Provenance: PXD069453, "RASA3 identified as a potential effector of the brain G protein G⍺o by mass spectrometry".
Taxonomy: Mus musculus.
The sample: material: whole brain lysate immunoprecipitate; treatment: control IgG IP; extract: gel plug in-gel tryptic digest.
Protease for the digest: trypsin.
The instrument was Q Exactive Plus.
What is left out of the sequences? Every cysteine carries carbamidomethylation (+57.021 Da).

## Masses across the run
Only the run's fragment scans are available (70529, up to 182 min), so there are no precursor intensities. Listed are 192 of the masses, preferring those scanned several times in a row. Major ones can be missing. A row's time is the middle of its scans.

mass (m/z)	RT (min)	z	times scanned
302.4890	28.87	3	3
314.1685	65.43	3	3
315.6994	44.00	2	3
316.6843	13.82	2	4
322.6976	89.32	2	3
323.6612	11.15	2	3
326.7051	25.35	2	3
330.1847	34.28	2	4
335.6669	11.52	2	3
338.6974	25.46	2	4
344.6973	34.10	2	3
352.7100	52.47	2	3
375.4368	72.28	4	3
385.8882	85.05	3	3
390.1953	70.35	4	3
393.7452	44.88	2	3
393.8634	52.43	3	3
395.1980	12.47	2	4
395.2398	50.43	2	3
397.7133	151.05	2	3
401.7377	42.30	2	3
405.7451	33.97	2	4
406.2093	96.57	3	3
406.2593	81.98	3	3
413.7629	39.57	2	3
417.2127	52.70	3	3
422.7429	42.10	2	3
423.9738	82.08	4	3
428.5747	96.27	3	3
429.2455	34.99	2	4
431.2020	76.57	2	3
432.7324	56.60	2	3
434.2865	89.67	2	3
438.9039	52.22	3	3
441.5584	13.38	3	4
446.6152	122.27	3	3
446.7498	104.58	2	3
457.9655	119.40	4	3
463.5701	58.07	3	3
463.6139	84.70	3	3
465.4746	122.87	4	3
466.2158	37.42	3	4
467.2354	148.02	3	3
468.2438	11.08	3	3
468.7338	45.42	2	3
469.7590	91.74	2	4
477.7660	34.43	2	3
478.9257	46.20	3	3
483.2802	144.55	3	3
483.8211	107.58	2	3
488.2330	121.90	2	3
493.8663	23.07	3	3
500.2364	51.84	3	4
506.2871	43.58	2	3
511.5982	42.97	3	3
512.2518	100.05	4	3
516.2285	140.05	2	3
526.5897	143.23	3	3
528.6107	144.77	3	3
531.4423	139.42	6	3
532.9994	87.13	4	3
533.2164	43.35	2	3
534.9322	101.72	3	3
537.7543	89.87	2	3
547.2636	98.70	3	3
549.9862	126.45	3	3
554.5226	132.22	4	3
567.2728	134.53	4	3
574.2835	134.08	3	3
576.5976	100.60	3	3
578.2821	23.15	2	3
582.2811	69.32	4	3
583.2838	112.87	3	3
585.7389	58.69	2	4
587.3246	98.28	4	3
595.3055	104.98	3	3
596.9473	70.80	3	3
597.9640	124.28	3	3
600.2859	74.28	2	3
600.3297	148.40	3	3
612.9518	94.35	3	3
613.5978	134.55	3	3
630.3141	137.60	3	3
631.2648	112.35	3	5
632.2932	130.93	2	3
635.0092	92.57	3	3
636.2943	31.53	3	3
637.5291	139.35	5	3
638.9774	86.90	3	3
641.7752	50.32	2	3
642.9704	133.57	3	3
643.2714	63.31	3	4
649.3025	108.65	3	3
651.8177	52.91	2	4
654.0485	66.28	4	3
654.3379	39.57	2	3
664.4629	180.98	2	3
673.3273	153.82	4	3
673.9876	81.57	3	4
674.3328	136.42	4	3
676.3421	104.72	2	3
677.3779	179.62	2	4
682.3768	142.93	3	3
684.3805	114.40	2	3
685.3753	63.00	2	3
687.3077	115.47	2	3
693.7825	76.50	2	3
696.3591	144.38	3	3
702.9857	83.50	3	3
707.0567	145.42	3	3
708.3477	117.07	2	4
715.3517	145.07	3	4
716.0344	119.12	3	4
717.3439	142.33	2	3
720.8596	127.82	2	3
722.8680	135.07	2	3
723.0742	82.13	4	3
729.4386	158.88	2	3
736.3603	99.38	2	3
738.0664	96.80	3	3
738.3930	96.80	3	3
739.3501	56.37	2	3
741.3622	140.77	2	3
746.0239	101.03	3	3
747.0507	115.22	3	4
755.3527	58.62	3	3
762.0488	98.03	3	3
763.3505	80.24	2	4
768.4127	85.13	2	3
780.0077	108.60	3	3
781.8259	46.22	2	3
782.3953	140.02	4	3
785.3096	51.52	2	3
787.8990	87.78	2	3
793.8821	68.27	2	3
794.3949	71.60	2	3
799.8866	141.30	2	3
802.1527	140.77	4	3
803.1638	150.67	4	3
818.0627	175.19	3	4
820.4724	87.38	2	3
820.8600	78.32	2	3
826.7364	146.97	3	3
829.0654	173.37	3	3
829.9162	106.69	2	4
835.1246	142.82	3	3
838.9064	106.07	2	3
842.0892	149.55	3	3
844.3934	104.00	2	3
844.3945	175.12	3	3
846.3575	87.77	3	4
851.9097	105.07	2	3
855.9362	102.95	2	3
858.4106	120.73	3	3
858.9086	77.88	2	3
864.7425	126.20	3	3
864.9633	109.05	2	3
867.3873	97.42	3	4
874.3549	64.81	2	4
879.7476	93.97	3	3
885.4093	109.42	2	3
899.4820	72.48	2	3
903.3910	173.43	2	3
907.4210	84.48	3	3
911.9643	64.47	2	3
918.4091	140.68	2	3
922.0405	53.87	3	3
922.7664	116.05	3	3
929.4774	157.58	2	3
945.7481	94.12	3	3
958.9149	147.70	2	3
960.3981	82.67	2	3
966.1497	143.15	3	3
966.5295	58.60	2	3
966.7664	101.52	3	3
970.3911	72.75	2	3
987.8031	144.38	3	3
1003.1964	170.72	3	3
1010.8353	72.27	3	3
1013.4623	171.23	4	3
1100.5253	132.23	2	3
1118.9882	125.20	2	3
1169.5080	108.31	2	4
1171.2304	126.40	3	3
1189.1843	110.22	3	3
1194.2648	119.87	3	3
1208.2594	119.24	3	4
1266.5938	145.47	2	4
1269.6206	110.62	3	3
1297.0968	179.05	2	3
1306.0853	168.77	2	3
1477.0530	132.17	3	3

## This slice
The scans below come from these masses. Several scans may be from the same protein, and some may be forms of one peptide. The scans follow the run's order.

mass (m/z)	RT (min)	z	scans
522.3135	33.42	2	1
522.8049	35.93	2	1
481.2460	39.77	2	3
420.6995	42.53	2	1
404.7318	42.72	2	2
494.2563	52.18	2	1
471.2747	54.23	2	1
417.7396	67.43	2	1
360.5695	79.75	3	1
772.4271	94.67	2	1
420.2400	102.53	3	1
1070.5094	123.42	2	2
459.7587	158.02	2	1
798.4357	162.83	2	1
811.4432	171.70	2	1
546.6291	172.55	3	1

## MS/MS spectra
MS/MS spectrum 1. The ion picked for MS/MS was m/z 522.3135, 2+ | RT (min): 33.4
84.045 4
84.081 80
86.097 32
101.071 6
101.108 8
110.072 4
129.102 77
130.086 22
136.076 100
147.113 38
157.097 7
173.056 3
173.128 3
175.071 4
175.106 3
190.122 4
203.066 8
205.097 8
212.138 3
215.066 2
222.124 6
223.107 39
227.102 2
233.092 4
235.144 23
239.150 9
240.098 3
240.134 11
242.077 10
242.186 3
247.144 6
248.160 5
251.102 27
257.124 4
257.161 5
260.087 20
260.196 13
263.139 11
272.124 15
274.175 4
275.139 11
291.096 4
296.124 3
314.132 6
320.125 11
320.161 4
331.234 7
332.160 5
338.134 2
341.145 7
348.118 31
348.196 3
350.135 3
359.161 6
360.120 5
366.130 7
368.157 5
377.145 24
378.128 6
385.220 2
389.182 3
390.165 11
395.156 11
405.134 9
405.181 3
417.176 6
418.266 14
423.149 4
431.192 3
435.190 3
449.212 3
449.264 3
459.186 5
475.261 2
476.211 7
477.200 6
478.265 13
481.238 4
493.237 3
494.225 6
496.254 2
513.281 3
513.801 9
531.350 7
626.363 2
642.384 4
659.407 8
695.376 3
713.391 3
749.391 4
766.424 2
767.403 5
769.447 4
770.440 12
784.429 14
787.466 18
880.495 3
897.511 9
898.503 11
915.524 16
Proposed peptides:
* KQQQLSALK: firm
Protein: Myosin-10 (Myh10, Q61879)
Fragment ions:
mz,ion
84.045,imm Q-17
84.081,imm K-17
86.097,imm L/I
101.071,imm Q
101.108,a1
129.102,y1-18
130.086,y1-17
147.113,y1
239.150,b2-18
240.134,b2-17
242.186,y2-18
257.161,b2
260.196,y2
331.234,y3
348.196,b6-18(2+)
385.220,b3
418.266,y4
449.264,b8(2+)
496.254,b4-17
513.281,b4
513.801,prec-17(2+)
531.350,y5
626.363,b5
642.384,y6-17
659.407,y6
695.376,b6-18
713.391,b6
766.424,b7-18
767.403,b7-17
770.440,y7-17
784.429,b7
787.466,y7
880.495,b8-17
897.511,b8
898.503,y8-17
915.524,y8

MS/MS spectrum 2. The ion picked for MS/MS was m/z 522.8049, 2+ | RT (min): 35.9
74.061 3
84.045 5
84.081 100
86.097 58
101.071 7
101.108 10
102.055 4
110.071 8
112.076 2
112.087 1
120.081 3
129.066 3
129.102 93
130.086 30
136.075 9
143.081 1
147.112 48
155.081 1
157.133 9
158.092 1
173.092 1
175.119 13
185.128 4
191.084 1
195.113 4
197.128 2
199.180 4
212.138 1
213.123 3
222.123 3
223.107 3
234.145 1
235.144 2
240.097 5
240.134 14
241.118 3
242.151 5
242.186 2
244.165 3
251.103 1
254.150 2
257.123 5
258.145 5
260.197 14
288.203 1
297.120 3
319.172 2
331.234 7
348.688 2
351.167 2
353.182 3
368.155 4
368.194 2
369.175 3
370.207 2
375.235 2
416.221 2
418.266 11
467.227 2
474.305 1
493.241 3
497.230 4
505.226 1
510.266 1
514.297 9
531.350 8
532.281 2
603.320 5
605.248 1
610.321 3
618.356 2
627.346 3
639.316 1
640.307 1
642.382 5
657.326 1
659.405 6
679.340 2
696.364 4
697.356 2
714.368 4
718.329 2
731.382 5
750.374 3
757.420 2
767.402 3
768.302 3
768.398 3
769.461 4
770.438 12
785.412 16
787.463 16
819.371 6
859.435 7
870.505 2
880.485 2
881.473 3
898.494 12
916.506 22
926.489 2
Against scan 1, the neutral mass is about 0.98 Da heavier. Shared peaks include scan 1's y1, y2, y3, y4, y5, y6 and y7. Shifted by that mass: scan 1's b2 to 258.145, b5 to 627.346, b6 to 714.368, b7 to 785.412, b8 to 898.494.
Proposed peptides:
* KQ[+0.9840]QQLSALK: firm
Protein: Myosin-10 (Myh10, Q61879)
Fragment ions:
mz,ion
84.045,imm Q-17
84.081,imm K-17
86.097,imm L/I
101.071,imm Q
101.108,a1
129.102,y1-18
130.086,y1-17
147.112,y1
157.133,int(AL-28)
185.128,int(AL)
240.134,b2-18
241.118,b2-17
242.151,int(QL)
242.186,y2-18
257.123,int(QQ)
258.145,b2
260.197,y2
331.234,y3
348.688,b6-18(2+)
368.194,b3-18
369.175,b3-17
370.207,int(QQL)
418.266,y4
497.230,b4-17
514.297,prec-17(2+)
531.350,y5
610.321,b5-17
627.346,b5
642.382,y6-17
659.405,y6
696.364,b6-18
697.356,b6-17
714.368,b6
757.420,a7
767.402,b7-18
768.398,b7-17
769.461,y7-18
770.438,y7-17
785.412,b7
787.463,y7
870.505,a8
880.485,b8-18
881.473,b8-17
898.494,b8
916.506,y8

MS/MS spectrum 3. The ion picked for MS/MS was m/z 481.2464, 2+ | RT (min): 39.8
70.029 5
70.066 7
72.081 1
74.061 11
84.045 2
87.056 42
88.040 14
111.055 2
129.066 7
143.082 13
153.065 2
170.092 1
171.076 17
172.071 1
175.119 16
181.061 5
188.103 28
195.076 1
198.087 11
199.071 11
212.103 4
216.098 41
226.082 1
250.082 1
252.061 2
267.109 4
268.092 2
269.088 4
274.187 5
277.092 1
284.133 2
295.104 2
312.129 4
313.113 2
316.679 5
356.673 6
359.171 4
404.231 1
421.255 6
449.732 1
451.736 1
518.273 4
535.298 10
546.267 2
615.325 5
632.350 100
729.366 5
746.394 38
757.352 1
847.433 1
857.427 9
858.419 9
Proposed peptides:
* NTNPNFVR: firm
Protein: Myosin-10 (Myh10, Q61879) (or a close relative)
Fragment ions:
mz,ion
70.066,imm P
72.081,imm V
74.061,imm T
87.056,a1
175.119,y1
188.103,a2
198.087,b2-18
199.071,b2-17
212.103,int(NP)
216.098,b2
274.187,y2
312.129,b3-18
313.113,b3-17
316.679,y5(2+)
359.171,int(PNF)
404.231,y3-17
421.255,y3
518.273,y4-17
535.298,y4
615.325,y5-17
632.350,y5
729.366,y6-17
746.394,y6
847.433,y7

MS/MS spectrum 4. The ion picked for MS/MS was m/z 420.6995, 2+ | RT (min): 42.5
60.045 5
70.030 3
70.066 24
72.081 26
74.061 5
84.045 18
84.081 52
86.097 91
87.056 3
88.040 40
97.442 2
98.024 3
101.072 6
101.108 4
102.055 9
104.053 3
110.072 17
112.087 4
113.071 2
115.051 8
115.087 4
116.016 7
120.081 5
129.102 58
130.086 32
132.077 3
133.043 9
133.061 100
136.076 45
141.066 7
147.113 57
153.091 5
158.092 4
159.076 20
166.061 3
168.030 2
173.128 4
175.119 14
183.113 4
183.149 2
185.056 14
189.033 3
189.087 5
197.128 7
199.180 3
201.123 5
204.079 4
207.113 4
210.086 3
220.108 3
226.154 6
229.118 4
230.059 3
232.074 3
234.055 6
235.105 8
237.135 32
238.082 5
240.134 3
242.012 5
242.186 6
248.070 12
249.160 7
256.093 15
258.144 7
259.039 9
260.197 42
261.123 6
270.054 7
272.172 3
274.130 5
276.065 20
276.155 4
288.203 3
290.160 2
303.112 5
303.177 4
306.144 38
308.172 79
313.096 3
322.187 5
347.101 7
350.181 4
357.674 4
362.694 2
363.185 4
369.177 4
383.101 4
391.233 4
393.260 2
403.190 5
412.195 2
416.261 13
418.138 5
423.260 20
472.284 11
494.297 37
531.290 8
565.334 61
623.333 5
Proposed peptides:
* N[+0.9840]CAAYLK: firm
Protein: Myosin-10 (Myh10, Q61879) (or a close relative)
Fragment ions:
mz,ion
84.081,imm K-17
86.097,imm L/I
88.040,a1
101.108,imm K
129.102,y1-18
130.086,y1-17
133.043,imm C(cam)
136.076,imm Y
147.113,y1
242.186,y2-18
248.070,a2
259.039,b2-17
260.197,y2
276.065,b2
303.112,int(CAA)
306.144,int(AAY)
347.101,b3
363.185,y6(2+)
418.138,b4
423.260,y3
494.297,y4
565.334,y5

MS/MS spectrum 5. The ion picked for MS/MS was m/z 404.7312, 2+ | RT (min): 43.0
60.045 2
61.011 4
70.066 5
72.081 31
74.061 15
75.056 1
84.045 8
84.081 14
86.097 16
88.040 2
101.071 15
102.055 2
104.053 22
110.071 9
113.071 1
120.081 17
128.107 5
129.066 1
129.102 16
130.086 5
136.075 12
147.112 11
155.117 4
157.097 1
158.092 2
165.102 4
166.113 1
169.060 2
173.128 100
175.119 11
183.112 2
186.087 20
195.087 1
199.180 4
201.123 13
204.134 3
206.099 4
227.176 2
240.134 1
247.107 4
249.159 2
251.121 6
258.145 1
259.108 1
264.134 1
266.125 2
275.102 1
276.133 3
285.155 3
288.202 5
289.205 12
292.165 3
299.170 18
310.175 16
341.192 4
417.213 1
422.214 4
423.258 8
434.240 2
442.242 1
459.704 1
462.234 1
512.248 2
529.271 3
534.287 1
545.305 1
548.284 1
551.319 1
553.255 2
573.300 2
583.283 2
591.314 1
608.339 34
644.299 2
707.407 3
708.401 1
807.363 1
Proposed peptides:
* TVGQLYK: firm
Protein: Myosin-10 (Myh10, Q61879) (or a close relative)
Fragment ions:
mz,ion
72.081,imm V
74.061,a1
84.045,imm Q-17
84.081,imm K-17
86.097,imm L/I
101.071,imm Q
129.102,y1-18
130.086,y1-17
136.075,imm Y
147.112,y1
157.097,int(VG)
158.092,int(GQ-28)
173.128,a2
183.112,b2-18
186.087,int(GQ)
201.123,b2
240.134,b3-18
258.145,b3
285.155,int(VGQ)
292.165,y2-18
299.170,int(GQL)
310.175,y2
423.258,y3
462.234,int(GQLY)
534.287,y4-17
551.319,y4
591.314,y5-17
608.339,y5
707.407,y6

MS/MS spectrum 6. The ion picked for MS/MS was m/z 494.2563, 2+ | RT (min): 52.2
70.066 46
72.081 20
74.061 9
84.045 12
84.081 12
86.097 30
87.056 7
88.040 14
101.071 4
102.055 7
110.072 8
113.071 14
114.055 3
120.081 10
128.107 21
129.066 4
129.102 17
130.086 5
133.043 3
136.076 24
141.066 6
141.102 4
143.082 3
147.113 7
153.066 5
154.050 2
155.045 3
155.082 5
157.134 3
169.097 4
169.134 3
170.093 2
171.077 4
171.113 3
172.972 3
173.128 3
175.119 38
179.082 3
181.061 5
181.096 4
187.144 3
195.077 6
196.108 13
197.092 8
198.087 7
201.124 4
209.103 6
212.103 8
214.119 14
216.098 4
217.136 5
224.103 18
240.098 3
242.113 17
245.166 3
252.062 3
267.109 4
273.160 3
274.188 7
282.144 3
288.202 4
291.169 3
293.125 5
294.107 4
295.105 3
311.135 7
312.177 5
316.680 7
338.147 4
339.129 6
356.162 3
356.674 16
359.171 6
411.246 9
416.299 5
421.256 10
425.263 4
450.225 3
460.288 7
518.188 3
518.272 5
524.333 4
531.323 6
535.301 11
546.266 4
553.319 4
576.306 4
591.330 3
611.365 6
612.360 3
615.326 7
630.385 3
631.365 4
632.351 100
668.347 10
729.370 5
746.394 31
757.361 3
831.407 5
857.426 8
Against scan 3, this peptide measures about 26.02 Da heavier. Shared peaks include that scan's y1, y2, y3, y4, y5, y5(2+) and y6. Moved by the same mass: that scan's b2 to 242.113.
Proposed peptides:
* [+26.0157]-NTNPNFVR: good
Protein: Myosin-10 (Myh10, Q61879) (or a close relative)
Fragment ions:
mz,ion
70.066,imm P
72.081,imm V
74.061,imm T
87.056,imm N
113.071,a1
120.081,imm F
141.066,b1
175.119,y1
198.087,int(TN-18)
212.103,int(NP)
214.119,a2
216.098,int(TN)
224.103,b2-18
242.113,b2
274.188,y2
316.680,y5(2+)
338.147,b3-18
339.129,b3-17
359.171,int(PNF)
421.256,y3
518.272,y4-17
535.301,y4
615.326,y5-17
632.351,y5
729.370,y6-17
746.394,y6

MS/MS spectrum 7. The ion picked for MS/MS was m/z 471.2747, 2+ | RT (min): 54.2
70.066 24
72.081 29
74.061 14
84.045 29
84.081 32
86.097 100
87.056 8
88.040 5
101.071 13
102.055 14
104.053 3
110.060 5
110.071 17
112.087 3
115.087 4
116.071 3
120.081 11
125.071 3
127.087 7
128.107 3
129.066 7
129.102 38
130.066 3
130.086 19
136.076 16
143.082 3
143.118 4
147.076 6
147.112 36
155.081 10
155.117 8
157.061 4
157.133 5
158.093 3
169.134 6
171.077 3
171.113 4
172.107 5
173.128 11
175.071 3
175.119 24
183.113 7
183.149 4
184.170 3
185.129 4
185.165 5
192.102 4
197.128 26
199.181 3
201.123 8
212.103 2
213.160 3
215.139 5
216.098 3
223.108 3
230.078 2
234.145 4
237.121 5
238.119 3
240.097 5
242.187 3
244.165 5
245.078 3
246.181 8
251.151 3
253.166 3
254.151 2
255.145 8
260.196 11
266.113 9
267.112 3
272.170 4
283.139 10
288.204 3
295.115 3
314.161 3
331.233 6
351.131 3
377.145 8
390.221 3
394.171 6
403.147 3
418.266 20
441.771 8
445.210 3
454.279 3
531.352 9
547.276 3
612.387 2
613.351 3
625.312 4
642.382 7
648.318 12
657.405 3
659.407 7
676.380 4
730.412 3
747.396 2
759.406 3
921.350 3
Against scan 1, the neutral mass is about 102.08 Da lighter. Shared peaks include scan 1's y1, y2, y3, y4, y5 and y6. Moved by the same mass: scan 1's b2 to 155.081 (b1 here), b3 to 283.139 (b2 here).
Proposed peptides:
* [+26.0157]-QQQLSALK: good
Protein: Myosin-10 (Myh10, Q61879)
Fragment ions:
mz,ion
84.045,imm Q-17
84.081,imm K-17
86.097,imm L/I
101.071,imm Q
127.087,a1
129.102,y1-18
130.086,y1-17
147.112,y1
155.081,b1
201.123,y4-17(2+)
242.187,y2-18
255.145,a2
260.196,y2
266.113,b2-17
283.139,b2
331.233,y3
394.171,b3-17
418.266,y4
531.352,y5
642.382,y6-17
659.407,y6

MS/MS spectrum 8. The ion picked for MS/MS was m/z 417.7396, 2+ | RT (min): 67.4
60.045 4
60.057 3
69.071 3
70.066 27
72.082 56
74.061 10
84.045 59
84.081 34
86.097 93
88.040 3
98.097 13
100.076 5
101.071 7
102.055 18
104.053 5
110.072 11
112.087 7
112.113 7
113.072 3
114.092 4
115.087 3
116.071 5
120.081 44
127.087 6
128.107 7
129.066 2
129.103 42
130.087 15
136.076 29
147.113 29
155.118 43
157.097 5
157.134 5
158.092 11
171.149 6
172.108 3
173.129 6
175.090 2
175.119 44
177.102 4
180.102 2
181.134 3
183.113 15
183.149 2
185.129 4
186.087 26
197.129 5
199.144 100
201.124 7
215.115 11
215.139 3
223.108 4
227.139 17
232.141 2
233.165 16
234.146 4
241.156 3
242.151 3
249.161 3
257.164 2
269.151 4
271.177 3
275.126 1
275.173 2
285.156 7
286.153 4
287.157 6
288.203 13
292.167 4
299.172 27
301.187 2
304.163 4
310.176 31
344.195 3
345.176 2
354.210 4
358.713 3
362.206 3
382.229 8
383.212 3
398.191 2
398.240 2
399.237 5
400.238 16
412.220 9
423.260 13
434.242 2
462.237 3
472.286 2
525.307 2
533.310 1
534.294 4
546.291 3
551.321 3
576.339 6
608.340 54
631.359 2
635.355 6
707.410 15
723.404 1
Compared with scan 5, the neutral mass is about 26.02 Da heavier. The peaks in common include scan 5's y1, y2, y3, y4, y5 and y6. Moved by the same mass: that scan's b2 to 227.139.
Proposed peptides:
* [+26.0157]-TVGQLYK: good
Protein: Myosin-10 (Myh10, Q61879) (or a close relative)
Fragment ions:
mz,ion
72.082,imm V
74.061,imm T
84.045,imm Q-17
84.081,imm K-17
86.097,imm L/I
100.076,a1
101.071,imm Q
129.103,y1-18
130.087,y1-17
136.076,imm Y
147.113,y1
157.097,int(VG)
158.092,int(GQ-28)
186.087,int(GQ)
199.144,a2
227.139,b2
242.151,int(QL)
285.156,int(VGQ)
292.167,y2-18
299.172,int(GQL)
310.176,y2
354.210,y6(2+)
398.240,int(VGQL)
412.220,b4
423.260,y3
462.237,int(GQLY)
525.307,b5
533.310,y4-18
534.294,y4-17
551.321,y4
608.340,y5
707.410,y6

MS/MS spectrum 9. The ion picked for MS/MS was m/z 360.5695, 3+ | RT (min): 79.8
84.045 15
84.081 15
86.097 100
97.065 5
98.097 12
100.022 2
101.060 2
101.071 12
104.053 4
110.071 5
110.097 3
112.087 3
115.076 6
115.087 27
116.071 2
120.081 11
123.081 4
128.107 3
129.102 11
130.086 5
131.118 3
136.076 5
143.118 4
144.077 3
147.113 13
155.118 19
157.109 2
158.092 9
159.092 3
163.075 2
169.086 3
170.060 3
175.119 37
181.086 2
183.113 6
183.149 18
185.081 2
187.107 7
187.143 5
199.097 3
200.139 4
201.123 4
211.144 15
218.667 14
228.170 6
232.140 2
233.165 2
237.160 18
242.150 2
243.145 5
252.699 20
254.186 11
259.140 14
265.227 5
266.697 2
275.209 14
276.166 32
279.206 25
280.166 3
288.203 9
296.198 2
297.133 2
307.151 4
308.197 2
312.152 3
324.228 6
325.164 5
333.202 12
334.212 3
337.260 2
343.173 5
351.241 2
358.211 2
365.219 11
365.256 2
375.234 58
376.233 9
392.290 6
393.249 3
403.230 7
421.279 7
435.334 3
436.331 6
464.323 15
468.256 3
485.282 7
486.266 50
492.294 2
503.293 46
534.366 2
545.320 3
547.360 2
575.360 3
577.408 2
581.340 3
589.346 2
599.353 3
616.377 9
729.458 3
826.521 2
Proposed peptides:
* [+26.0157]-VKPLLQVTR: good
Protein: Myosin-10 (Myh10, Q61879) (or a close relative)
Fragment ions:
mz,ion
84.045,imm Q-17
84.081,imm K-17
86.097,imm L/I
98.097,a1
101.071,imm Q
112.087,imm R-17
157.109,y1-18
158.092,y1-17
175.119,y1
183.113,int(VT-18)
183.149,int(PL-28)
201.123,int(VT)
211.144,int(PL)
237.160,b2-17
242.150,int(LQ)
243.145,y4-18(2+)
254.186,b2
259.140,y2-17
276.166,y2
324.228,int(PLL)
334.212,b3-17
351.241,b3
358.211,y3-17
375.234,y3
436.331,a4
464.323,b4
485.282,y4-18
486.266,y4-17
503.293,y4
577.408,b5
599.353,y5-17
616.377,y5
729.458,y6
826.521,y7

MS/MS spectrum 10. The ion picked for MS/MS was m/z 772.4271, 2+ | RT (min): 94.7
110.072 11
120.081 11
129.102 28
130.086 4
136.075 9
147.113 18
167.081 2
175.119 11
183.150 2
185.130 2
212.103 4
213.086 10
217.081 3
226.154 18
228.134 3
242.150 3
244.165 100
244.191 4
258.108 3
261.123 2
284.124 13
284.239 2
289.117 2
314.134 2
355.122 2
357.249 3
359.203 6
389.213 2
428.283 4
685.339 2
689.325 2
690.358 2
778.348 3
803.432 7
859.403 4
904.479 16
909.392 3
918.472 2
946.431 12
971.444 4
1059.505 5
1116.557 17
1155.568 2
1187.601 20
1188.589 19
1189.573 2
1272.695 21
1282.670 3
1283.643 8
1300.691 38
Proposed peptides:
* QRYEILTPN[+0.9840]AIPK: firm
Protein: Myosin-10 (Myh10, Q61879) (or a close relative)
Fragment ions:
mz,ion
129.102,y1-18
130.086,y1-17
136.075,imm Y
147.113,y1
185.130,int(AI)
213.086,int(PN[+0.9840])
226.154,y2-18
244.165,y2
284.124,int(PN[+0.9840]A)
314.134,int(TPN[+0.9840])
357.249,y3
428.283,y4
690.358,b5
803.432,b6
904.479,b7
1116.557,b9
1187.601,b10
1272.695,a11
1282.670,b11-18
1283.643,b11-17
1300.691,b11

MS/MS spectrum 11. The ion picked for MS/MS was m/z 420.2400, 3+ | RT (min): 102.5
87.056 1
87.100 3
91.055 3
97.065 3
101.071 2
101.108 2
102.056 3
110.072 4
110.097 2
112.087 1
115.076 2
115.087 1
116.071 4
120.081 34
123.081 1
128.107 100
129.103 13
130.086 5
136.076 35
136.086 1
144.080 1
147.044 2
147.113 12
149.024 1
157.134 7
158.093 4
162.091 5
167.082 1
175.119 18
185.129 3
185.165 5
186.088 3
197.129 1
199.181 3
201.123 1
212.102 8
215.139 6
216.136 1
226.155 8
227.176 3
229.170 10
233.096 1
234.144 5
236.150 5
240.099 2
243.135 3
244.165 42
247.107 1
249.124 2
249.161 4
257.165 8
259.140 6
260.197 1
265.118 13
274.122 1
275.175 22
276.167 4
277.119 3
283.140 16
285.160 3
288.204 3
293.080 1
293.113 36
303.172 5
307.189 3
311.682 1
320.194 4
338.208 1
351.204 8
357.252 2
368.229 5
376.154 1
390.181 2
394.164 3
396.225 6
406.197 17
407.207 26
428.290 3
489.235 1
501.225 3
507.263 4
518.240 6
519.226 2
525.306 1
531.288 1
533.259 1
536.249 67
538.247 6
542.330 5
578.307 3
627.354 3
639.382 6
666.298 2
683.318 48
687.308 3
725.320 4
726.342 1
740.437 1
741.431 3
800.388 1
Relative to scan 10, this peptide measures about 285.14 Da lighter. The peaks in common include scan 10's y1, y2, y3 and y4.
Proposed peptides:
* YEILTPNAIPK: firm
Protein: Myosin-10 (Myh10, Q61879) (or a close relative)
Fragment ions:
mz,ion
87.056,imm N
101.108,imm K
102.056,imm E
129.103,y1-18
130.086,y1-17
136.076,imm Y
147.113,y1
226.155,y2-18
244.165,y2
265.118,a2
283.140,int(PNA)
293.113,b2
311.682,y6-17(2+)
320.194,y6(2+)
357.252,y3
396.225,int(PNAI)
406.197,b3
428.290,y4
525.306,y5-17
542.330,y5
639.382,y6
740.437,y7

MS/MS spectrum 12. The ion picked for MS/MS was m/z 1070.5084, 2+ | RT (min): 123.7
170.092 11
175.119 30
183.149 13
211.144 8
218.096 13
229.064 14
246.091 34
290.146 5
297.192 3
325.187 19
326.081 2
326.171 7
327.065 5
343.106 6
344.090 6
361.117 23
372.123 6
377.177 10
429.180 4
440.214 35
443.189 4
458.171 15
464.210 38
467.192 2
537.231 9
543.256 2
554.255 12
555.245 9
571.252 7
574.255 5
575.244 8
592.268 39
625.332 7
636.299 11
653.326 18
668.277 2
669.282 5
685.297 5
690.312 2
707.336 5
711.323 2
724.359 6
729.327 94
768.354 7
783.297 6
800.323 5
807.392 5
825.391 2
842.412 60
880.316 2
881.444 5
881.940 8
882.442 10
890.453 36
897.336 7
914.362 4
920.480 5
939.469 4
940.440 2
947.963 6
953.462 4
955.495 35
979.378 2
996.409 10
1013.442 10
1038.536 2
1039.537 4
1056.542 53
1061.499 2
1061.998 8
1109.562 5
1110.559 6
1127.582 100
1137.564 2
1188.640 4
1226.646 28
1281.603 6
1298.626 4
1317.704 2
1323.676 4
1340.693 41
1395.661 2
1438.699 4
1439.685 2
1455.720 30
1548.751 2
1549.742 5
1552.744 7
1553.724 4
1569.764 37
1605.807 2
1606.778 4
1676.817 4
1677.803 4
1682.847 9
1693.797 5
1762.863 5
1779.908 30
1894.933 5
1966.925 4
Proposed peptides:
* NMDPLNDNVATLLHQSSDR: firm
Protein: Myosin-10 (Myh10, Q61879)
Fragment ions:
mz,ion
175.119,y1
183.149,int(PL-28)
211.144,int(PL)
218.096,a2
229.064,b2-17
246.091,b2
290.146,y2
325.187,int(PLN)
326.171,int(DPL)
343.106,b3-18
344.090,b3-17
361.117,b3
377.177,y3
440.214,int(DPLN)
443.189,int(NDNV)
458.171,b4
464.210,y4
543.256,a5
554.255,int(PLNDN)
571.252,b5
574.255,y5-18
575.244,y5-17
592.268,y5
653.326,int(PLNDNV)
668.277,b6-17
685.297,b6
711.323,y6-18
729.327,y6
783.297,b7-17
800.323,b7
825.391,y7-17
842.412,y7
881.444,y16-18(2+)
881.940,y16-17(2+)
882.442,y16-17(2+) iso1
890.453,y16(2+)
897.336,b8-17
914.362,b8
947.963,y17(2+)
955.495,y8
996.409,b9-17
1013.442,b9
1038.536,y9-18
1056.542,y9
1061.499,prec-18(2+)
1061.998,prec-17(2+)
1109.562,y10-18
1110.559,y10-17
1127.582,y10
1226.646,y11
1323.676,y12-17
1340.693,y12
1438.699,y13-17
1455.720,y13
1548.751,b14
1552.744,y14-17
1569.764,y14
1676.817,b15
1682.847,y15
1762.863,y16-17
1779.908,y16
1894.933,y17

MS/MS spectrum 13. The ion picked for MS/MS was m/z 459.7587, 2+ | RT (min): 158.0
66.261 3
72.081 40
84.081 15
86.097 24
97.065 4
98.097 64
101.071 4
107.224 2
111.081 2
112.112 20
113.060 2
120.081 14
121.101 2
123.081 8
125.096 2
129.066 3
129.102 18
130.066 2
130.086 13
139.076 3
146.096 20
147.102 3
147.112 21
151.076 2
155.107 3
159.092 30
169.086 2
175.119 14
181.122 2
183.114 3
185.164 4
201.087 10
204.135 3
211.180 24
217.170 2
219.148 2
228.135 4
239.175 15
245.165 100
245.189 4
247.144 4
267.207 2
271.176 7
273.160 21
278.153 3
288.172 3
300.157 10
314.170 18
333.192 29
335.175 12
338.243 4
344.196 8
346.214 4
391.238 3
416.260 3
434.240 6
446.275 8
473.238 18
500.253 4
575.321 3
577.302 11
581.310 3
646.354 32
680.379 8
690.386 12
Proposed peptides:
* [+26.0157]-FVAELWK: good
Protein: Myosin-10 (Myh10, Q61879)
Fragment ions:
mz,ion
72.081,imm V
84.081,imm K-17
86.097,imm L/I
120.081,imm F
129.102,y1-18
130.086,y1-17
146.096,a1
147.112,y1
159.092,imm W
201.087,int(AE)
245.165,a2
273.160,b2
300.157,int(VAE)
314.170,int(AEL)
333.192,y2
344.196,b3
446.275,y3
473.238,b4
500.253,int(AELW)
575.321,y4
646.354,y5

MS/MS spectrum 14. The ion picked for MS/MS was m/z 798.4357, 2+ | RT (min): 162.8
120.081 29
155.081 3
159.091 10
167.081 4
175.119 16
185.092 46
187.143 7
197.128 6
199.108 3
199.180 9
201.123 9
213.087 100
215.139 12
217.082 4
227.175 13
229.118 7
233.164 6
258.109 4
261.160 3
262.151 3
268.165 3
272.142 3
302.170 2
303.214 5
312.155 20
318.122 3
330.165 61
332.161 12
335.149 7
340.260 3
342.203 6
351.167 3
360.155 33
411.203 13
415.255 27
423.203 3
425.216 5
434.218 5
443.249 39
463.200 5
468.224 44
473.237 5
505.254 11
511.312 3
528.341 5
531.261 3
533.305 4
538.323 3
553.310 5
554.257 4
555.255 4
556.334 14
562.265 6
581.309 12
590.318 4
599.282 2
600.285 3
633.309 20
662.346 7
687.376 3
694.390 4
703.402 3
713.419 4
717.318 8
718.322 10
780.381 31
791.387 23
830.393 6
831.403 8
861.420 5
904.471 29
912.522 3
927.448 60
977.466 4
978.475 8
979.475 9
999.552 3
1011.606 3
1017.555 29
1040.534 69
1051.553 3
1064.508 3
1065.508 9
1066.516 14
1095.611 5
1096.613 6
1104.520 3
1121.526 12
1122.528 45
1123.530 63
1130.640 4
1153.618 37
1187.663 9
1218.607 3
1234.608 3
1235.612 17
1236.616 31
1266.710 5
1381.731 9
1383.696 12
Proposed peptides:
* ITDIIIFFQAVCR: firm
Protein: Myosin-10 (Myh10, Q61879)
Fragment ions:
mz,ion
120.081,imm F
175.119,y1
187.143,a2
197.128,b2-18
215.139,b2
302.170,a3
312.155,b3-18
318.122,y2-17
330.165,b3
335.149,y2
340.260,int(III)
342.203,int(DII)
415.255,a4
423.203,int(FFQ)
434.218,y3
443.249,b4
505.254,y4
528.341,a5
538.323,b5-18
556.334,b5
633.309,y5
780.381,y6
927.448,y7
1040.534,y8
1153.618,y9
1266.710,y10
1381.731,y11

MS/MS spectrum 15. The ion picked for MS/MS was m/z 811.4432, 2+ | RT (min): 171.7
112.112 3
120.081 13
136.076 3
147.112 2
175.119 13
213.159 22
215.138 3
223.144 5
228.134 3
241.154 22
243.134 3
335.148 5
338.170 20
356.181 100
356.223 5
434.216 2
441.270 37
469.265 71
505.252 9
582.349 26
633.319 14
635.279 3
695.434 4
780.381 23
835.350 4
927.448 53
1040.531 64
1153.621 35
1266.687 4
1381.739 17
Against scan 14, the neutral mass is about 26.02 Da heavier. The peaks in common include that scan's y4, y5, y6, y7, y8, y9, y10 and y11. Shifted by that mass: that scan's b2 to 241.154, b3 to 356.181, b4 to 469.265, b5 to 582.349.
Proposed peptides:
* [+26.0157]-ITDIIIFFQAVCR: good
Protein: Myosin-10 (Myh10, Q61879)
Fragment ions:
mz,ion
112.112,a1
120.081,imm F
175.119,y1
213.159,a2
223.144,b2-18
241.154,b2
335.148,y2
338.170,b3-18
356.181,b3
434.216,y3
441.270,a4
469.265,b4
505.252,y4
582.349,b5
633.319,y5
695.434,b6
780.381,y6
927.448,y7
1040.531,y8
1153.621,y9
1266.687,y10
1381.739,y11

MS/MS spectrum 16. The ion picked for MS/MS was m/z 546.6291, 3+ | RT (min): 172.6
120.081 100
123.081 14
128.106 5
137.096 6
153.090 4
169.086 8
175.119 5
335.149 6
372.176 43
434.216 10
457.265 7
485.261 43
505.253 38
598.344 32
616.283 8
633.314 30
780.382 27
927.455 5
Relative to scan 14, the neutral mass is about 42.01 Da heavier. Recurring here: that scan's y1, y2, y3, y4, y5, y6 and y7. Moved by the same mass: that scan's b3 to 372.176, b4 to 485.261, b5 to 598.344.
Proposed peptides:
* [+42.0106]-ITDIIIFFQAVCR: good
Protein: Myosin-10 (Myh10, Q61879)
Fragment ions:
mz,ion
120.081,imm F
128.106,a1
175.119,y1
335.149,y2
372.176,b3
434.216,y3
457.265,a4
485.261,b4
505.253,y4
598.344,b5
616.283,y5-17
633.314,y5
780.382,y6
927.455,y7

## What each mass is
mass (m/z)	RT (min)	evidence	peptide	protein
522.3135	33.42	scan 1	KQQQLSALK	Myh10
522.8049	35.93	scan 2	KQ[+0.9840]QQLSALK	Myh10
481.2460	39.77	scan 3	NTNPNFVR	Myh10 (or a close relative)
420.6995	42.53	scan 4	N[+0.9840]CAAYLK	Myh10 (or a close relative)
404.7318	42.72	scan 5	TVGQLYK	Myh10 (or a close relative)
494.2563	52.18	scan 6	[+26.0157]-NTNPNFVR	Myh10 (or a close relative)
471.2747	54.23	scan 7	[+26.0157]-QQQLSALK	Myh10
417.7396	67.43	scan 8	[+26.0157]-TVGQLYK	Myh10 (or a close relative)
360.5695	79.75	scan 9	[+26.0157]-VKPLLQVTR	Myh10 (or a close relative)
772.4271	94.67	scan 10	QRYEILTPN[+0.9840]AIPK	Myh10 (or a close relative)
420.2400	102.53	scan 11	YEILTPNAIPK	Myh10 (or a close relative)
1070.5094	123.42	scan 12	NMDPLNDNVATLLHQSSDR	Myh10
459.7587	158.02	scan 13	[+26.0157]-FVAELWK	Myh10
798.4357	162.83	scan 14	ITDIIIFFQAVCR	Myh10
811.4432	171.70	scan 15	[+26.0157]-ITDIIIFFQAVCR	Myh10
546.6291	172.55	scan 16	[+42.0106]-ITDIIIFFQAVCR	Myh10

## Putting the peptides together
- Scans 1, 2, 3, 4, 5, 6, 7, 8, 9, 10, 11, 12, 13, 14, 15 and 16: 11 peptides of Myosin-10 (Myh10, Q61879). These scans cover residues 595-620, 652-658, 670-677, 726-738, 786-798, 809-817, 822-828 and 841-849 of its 1976 residues. 6 of the peptides could also come from a close relative.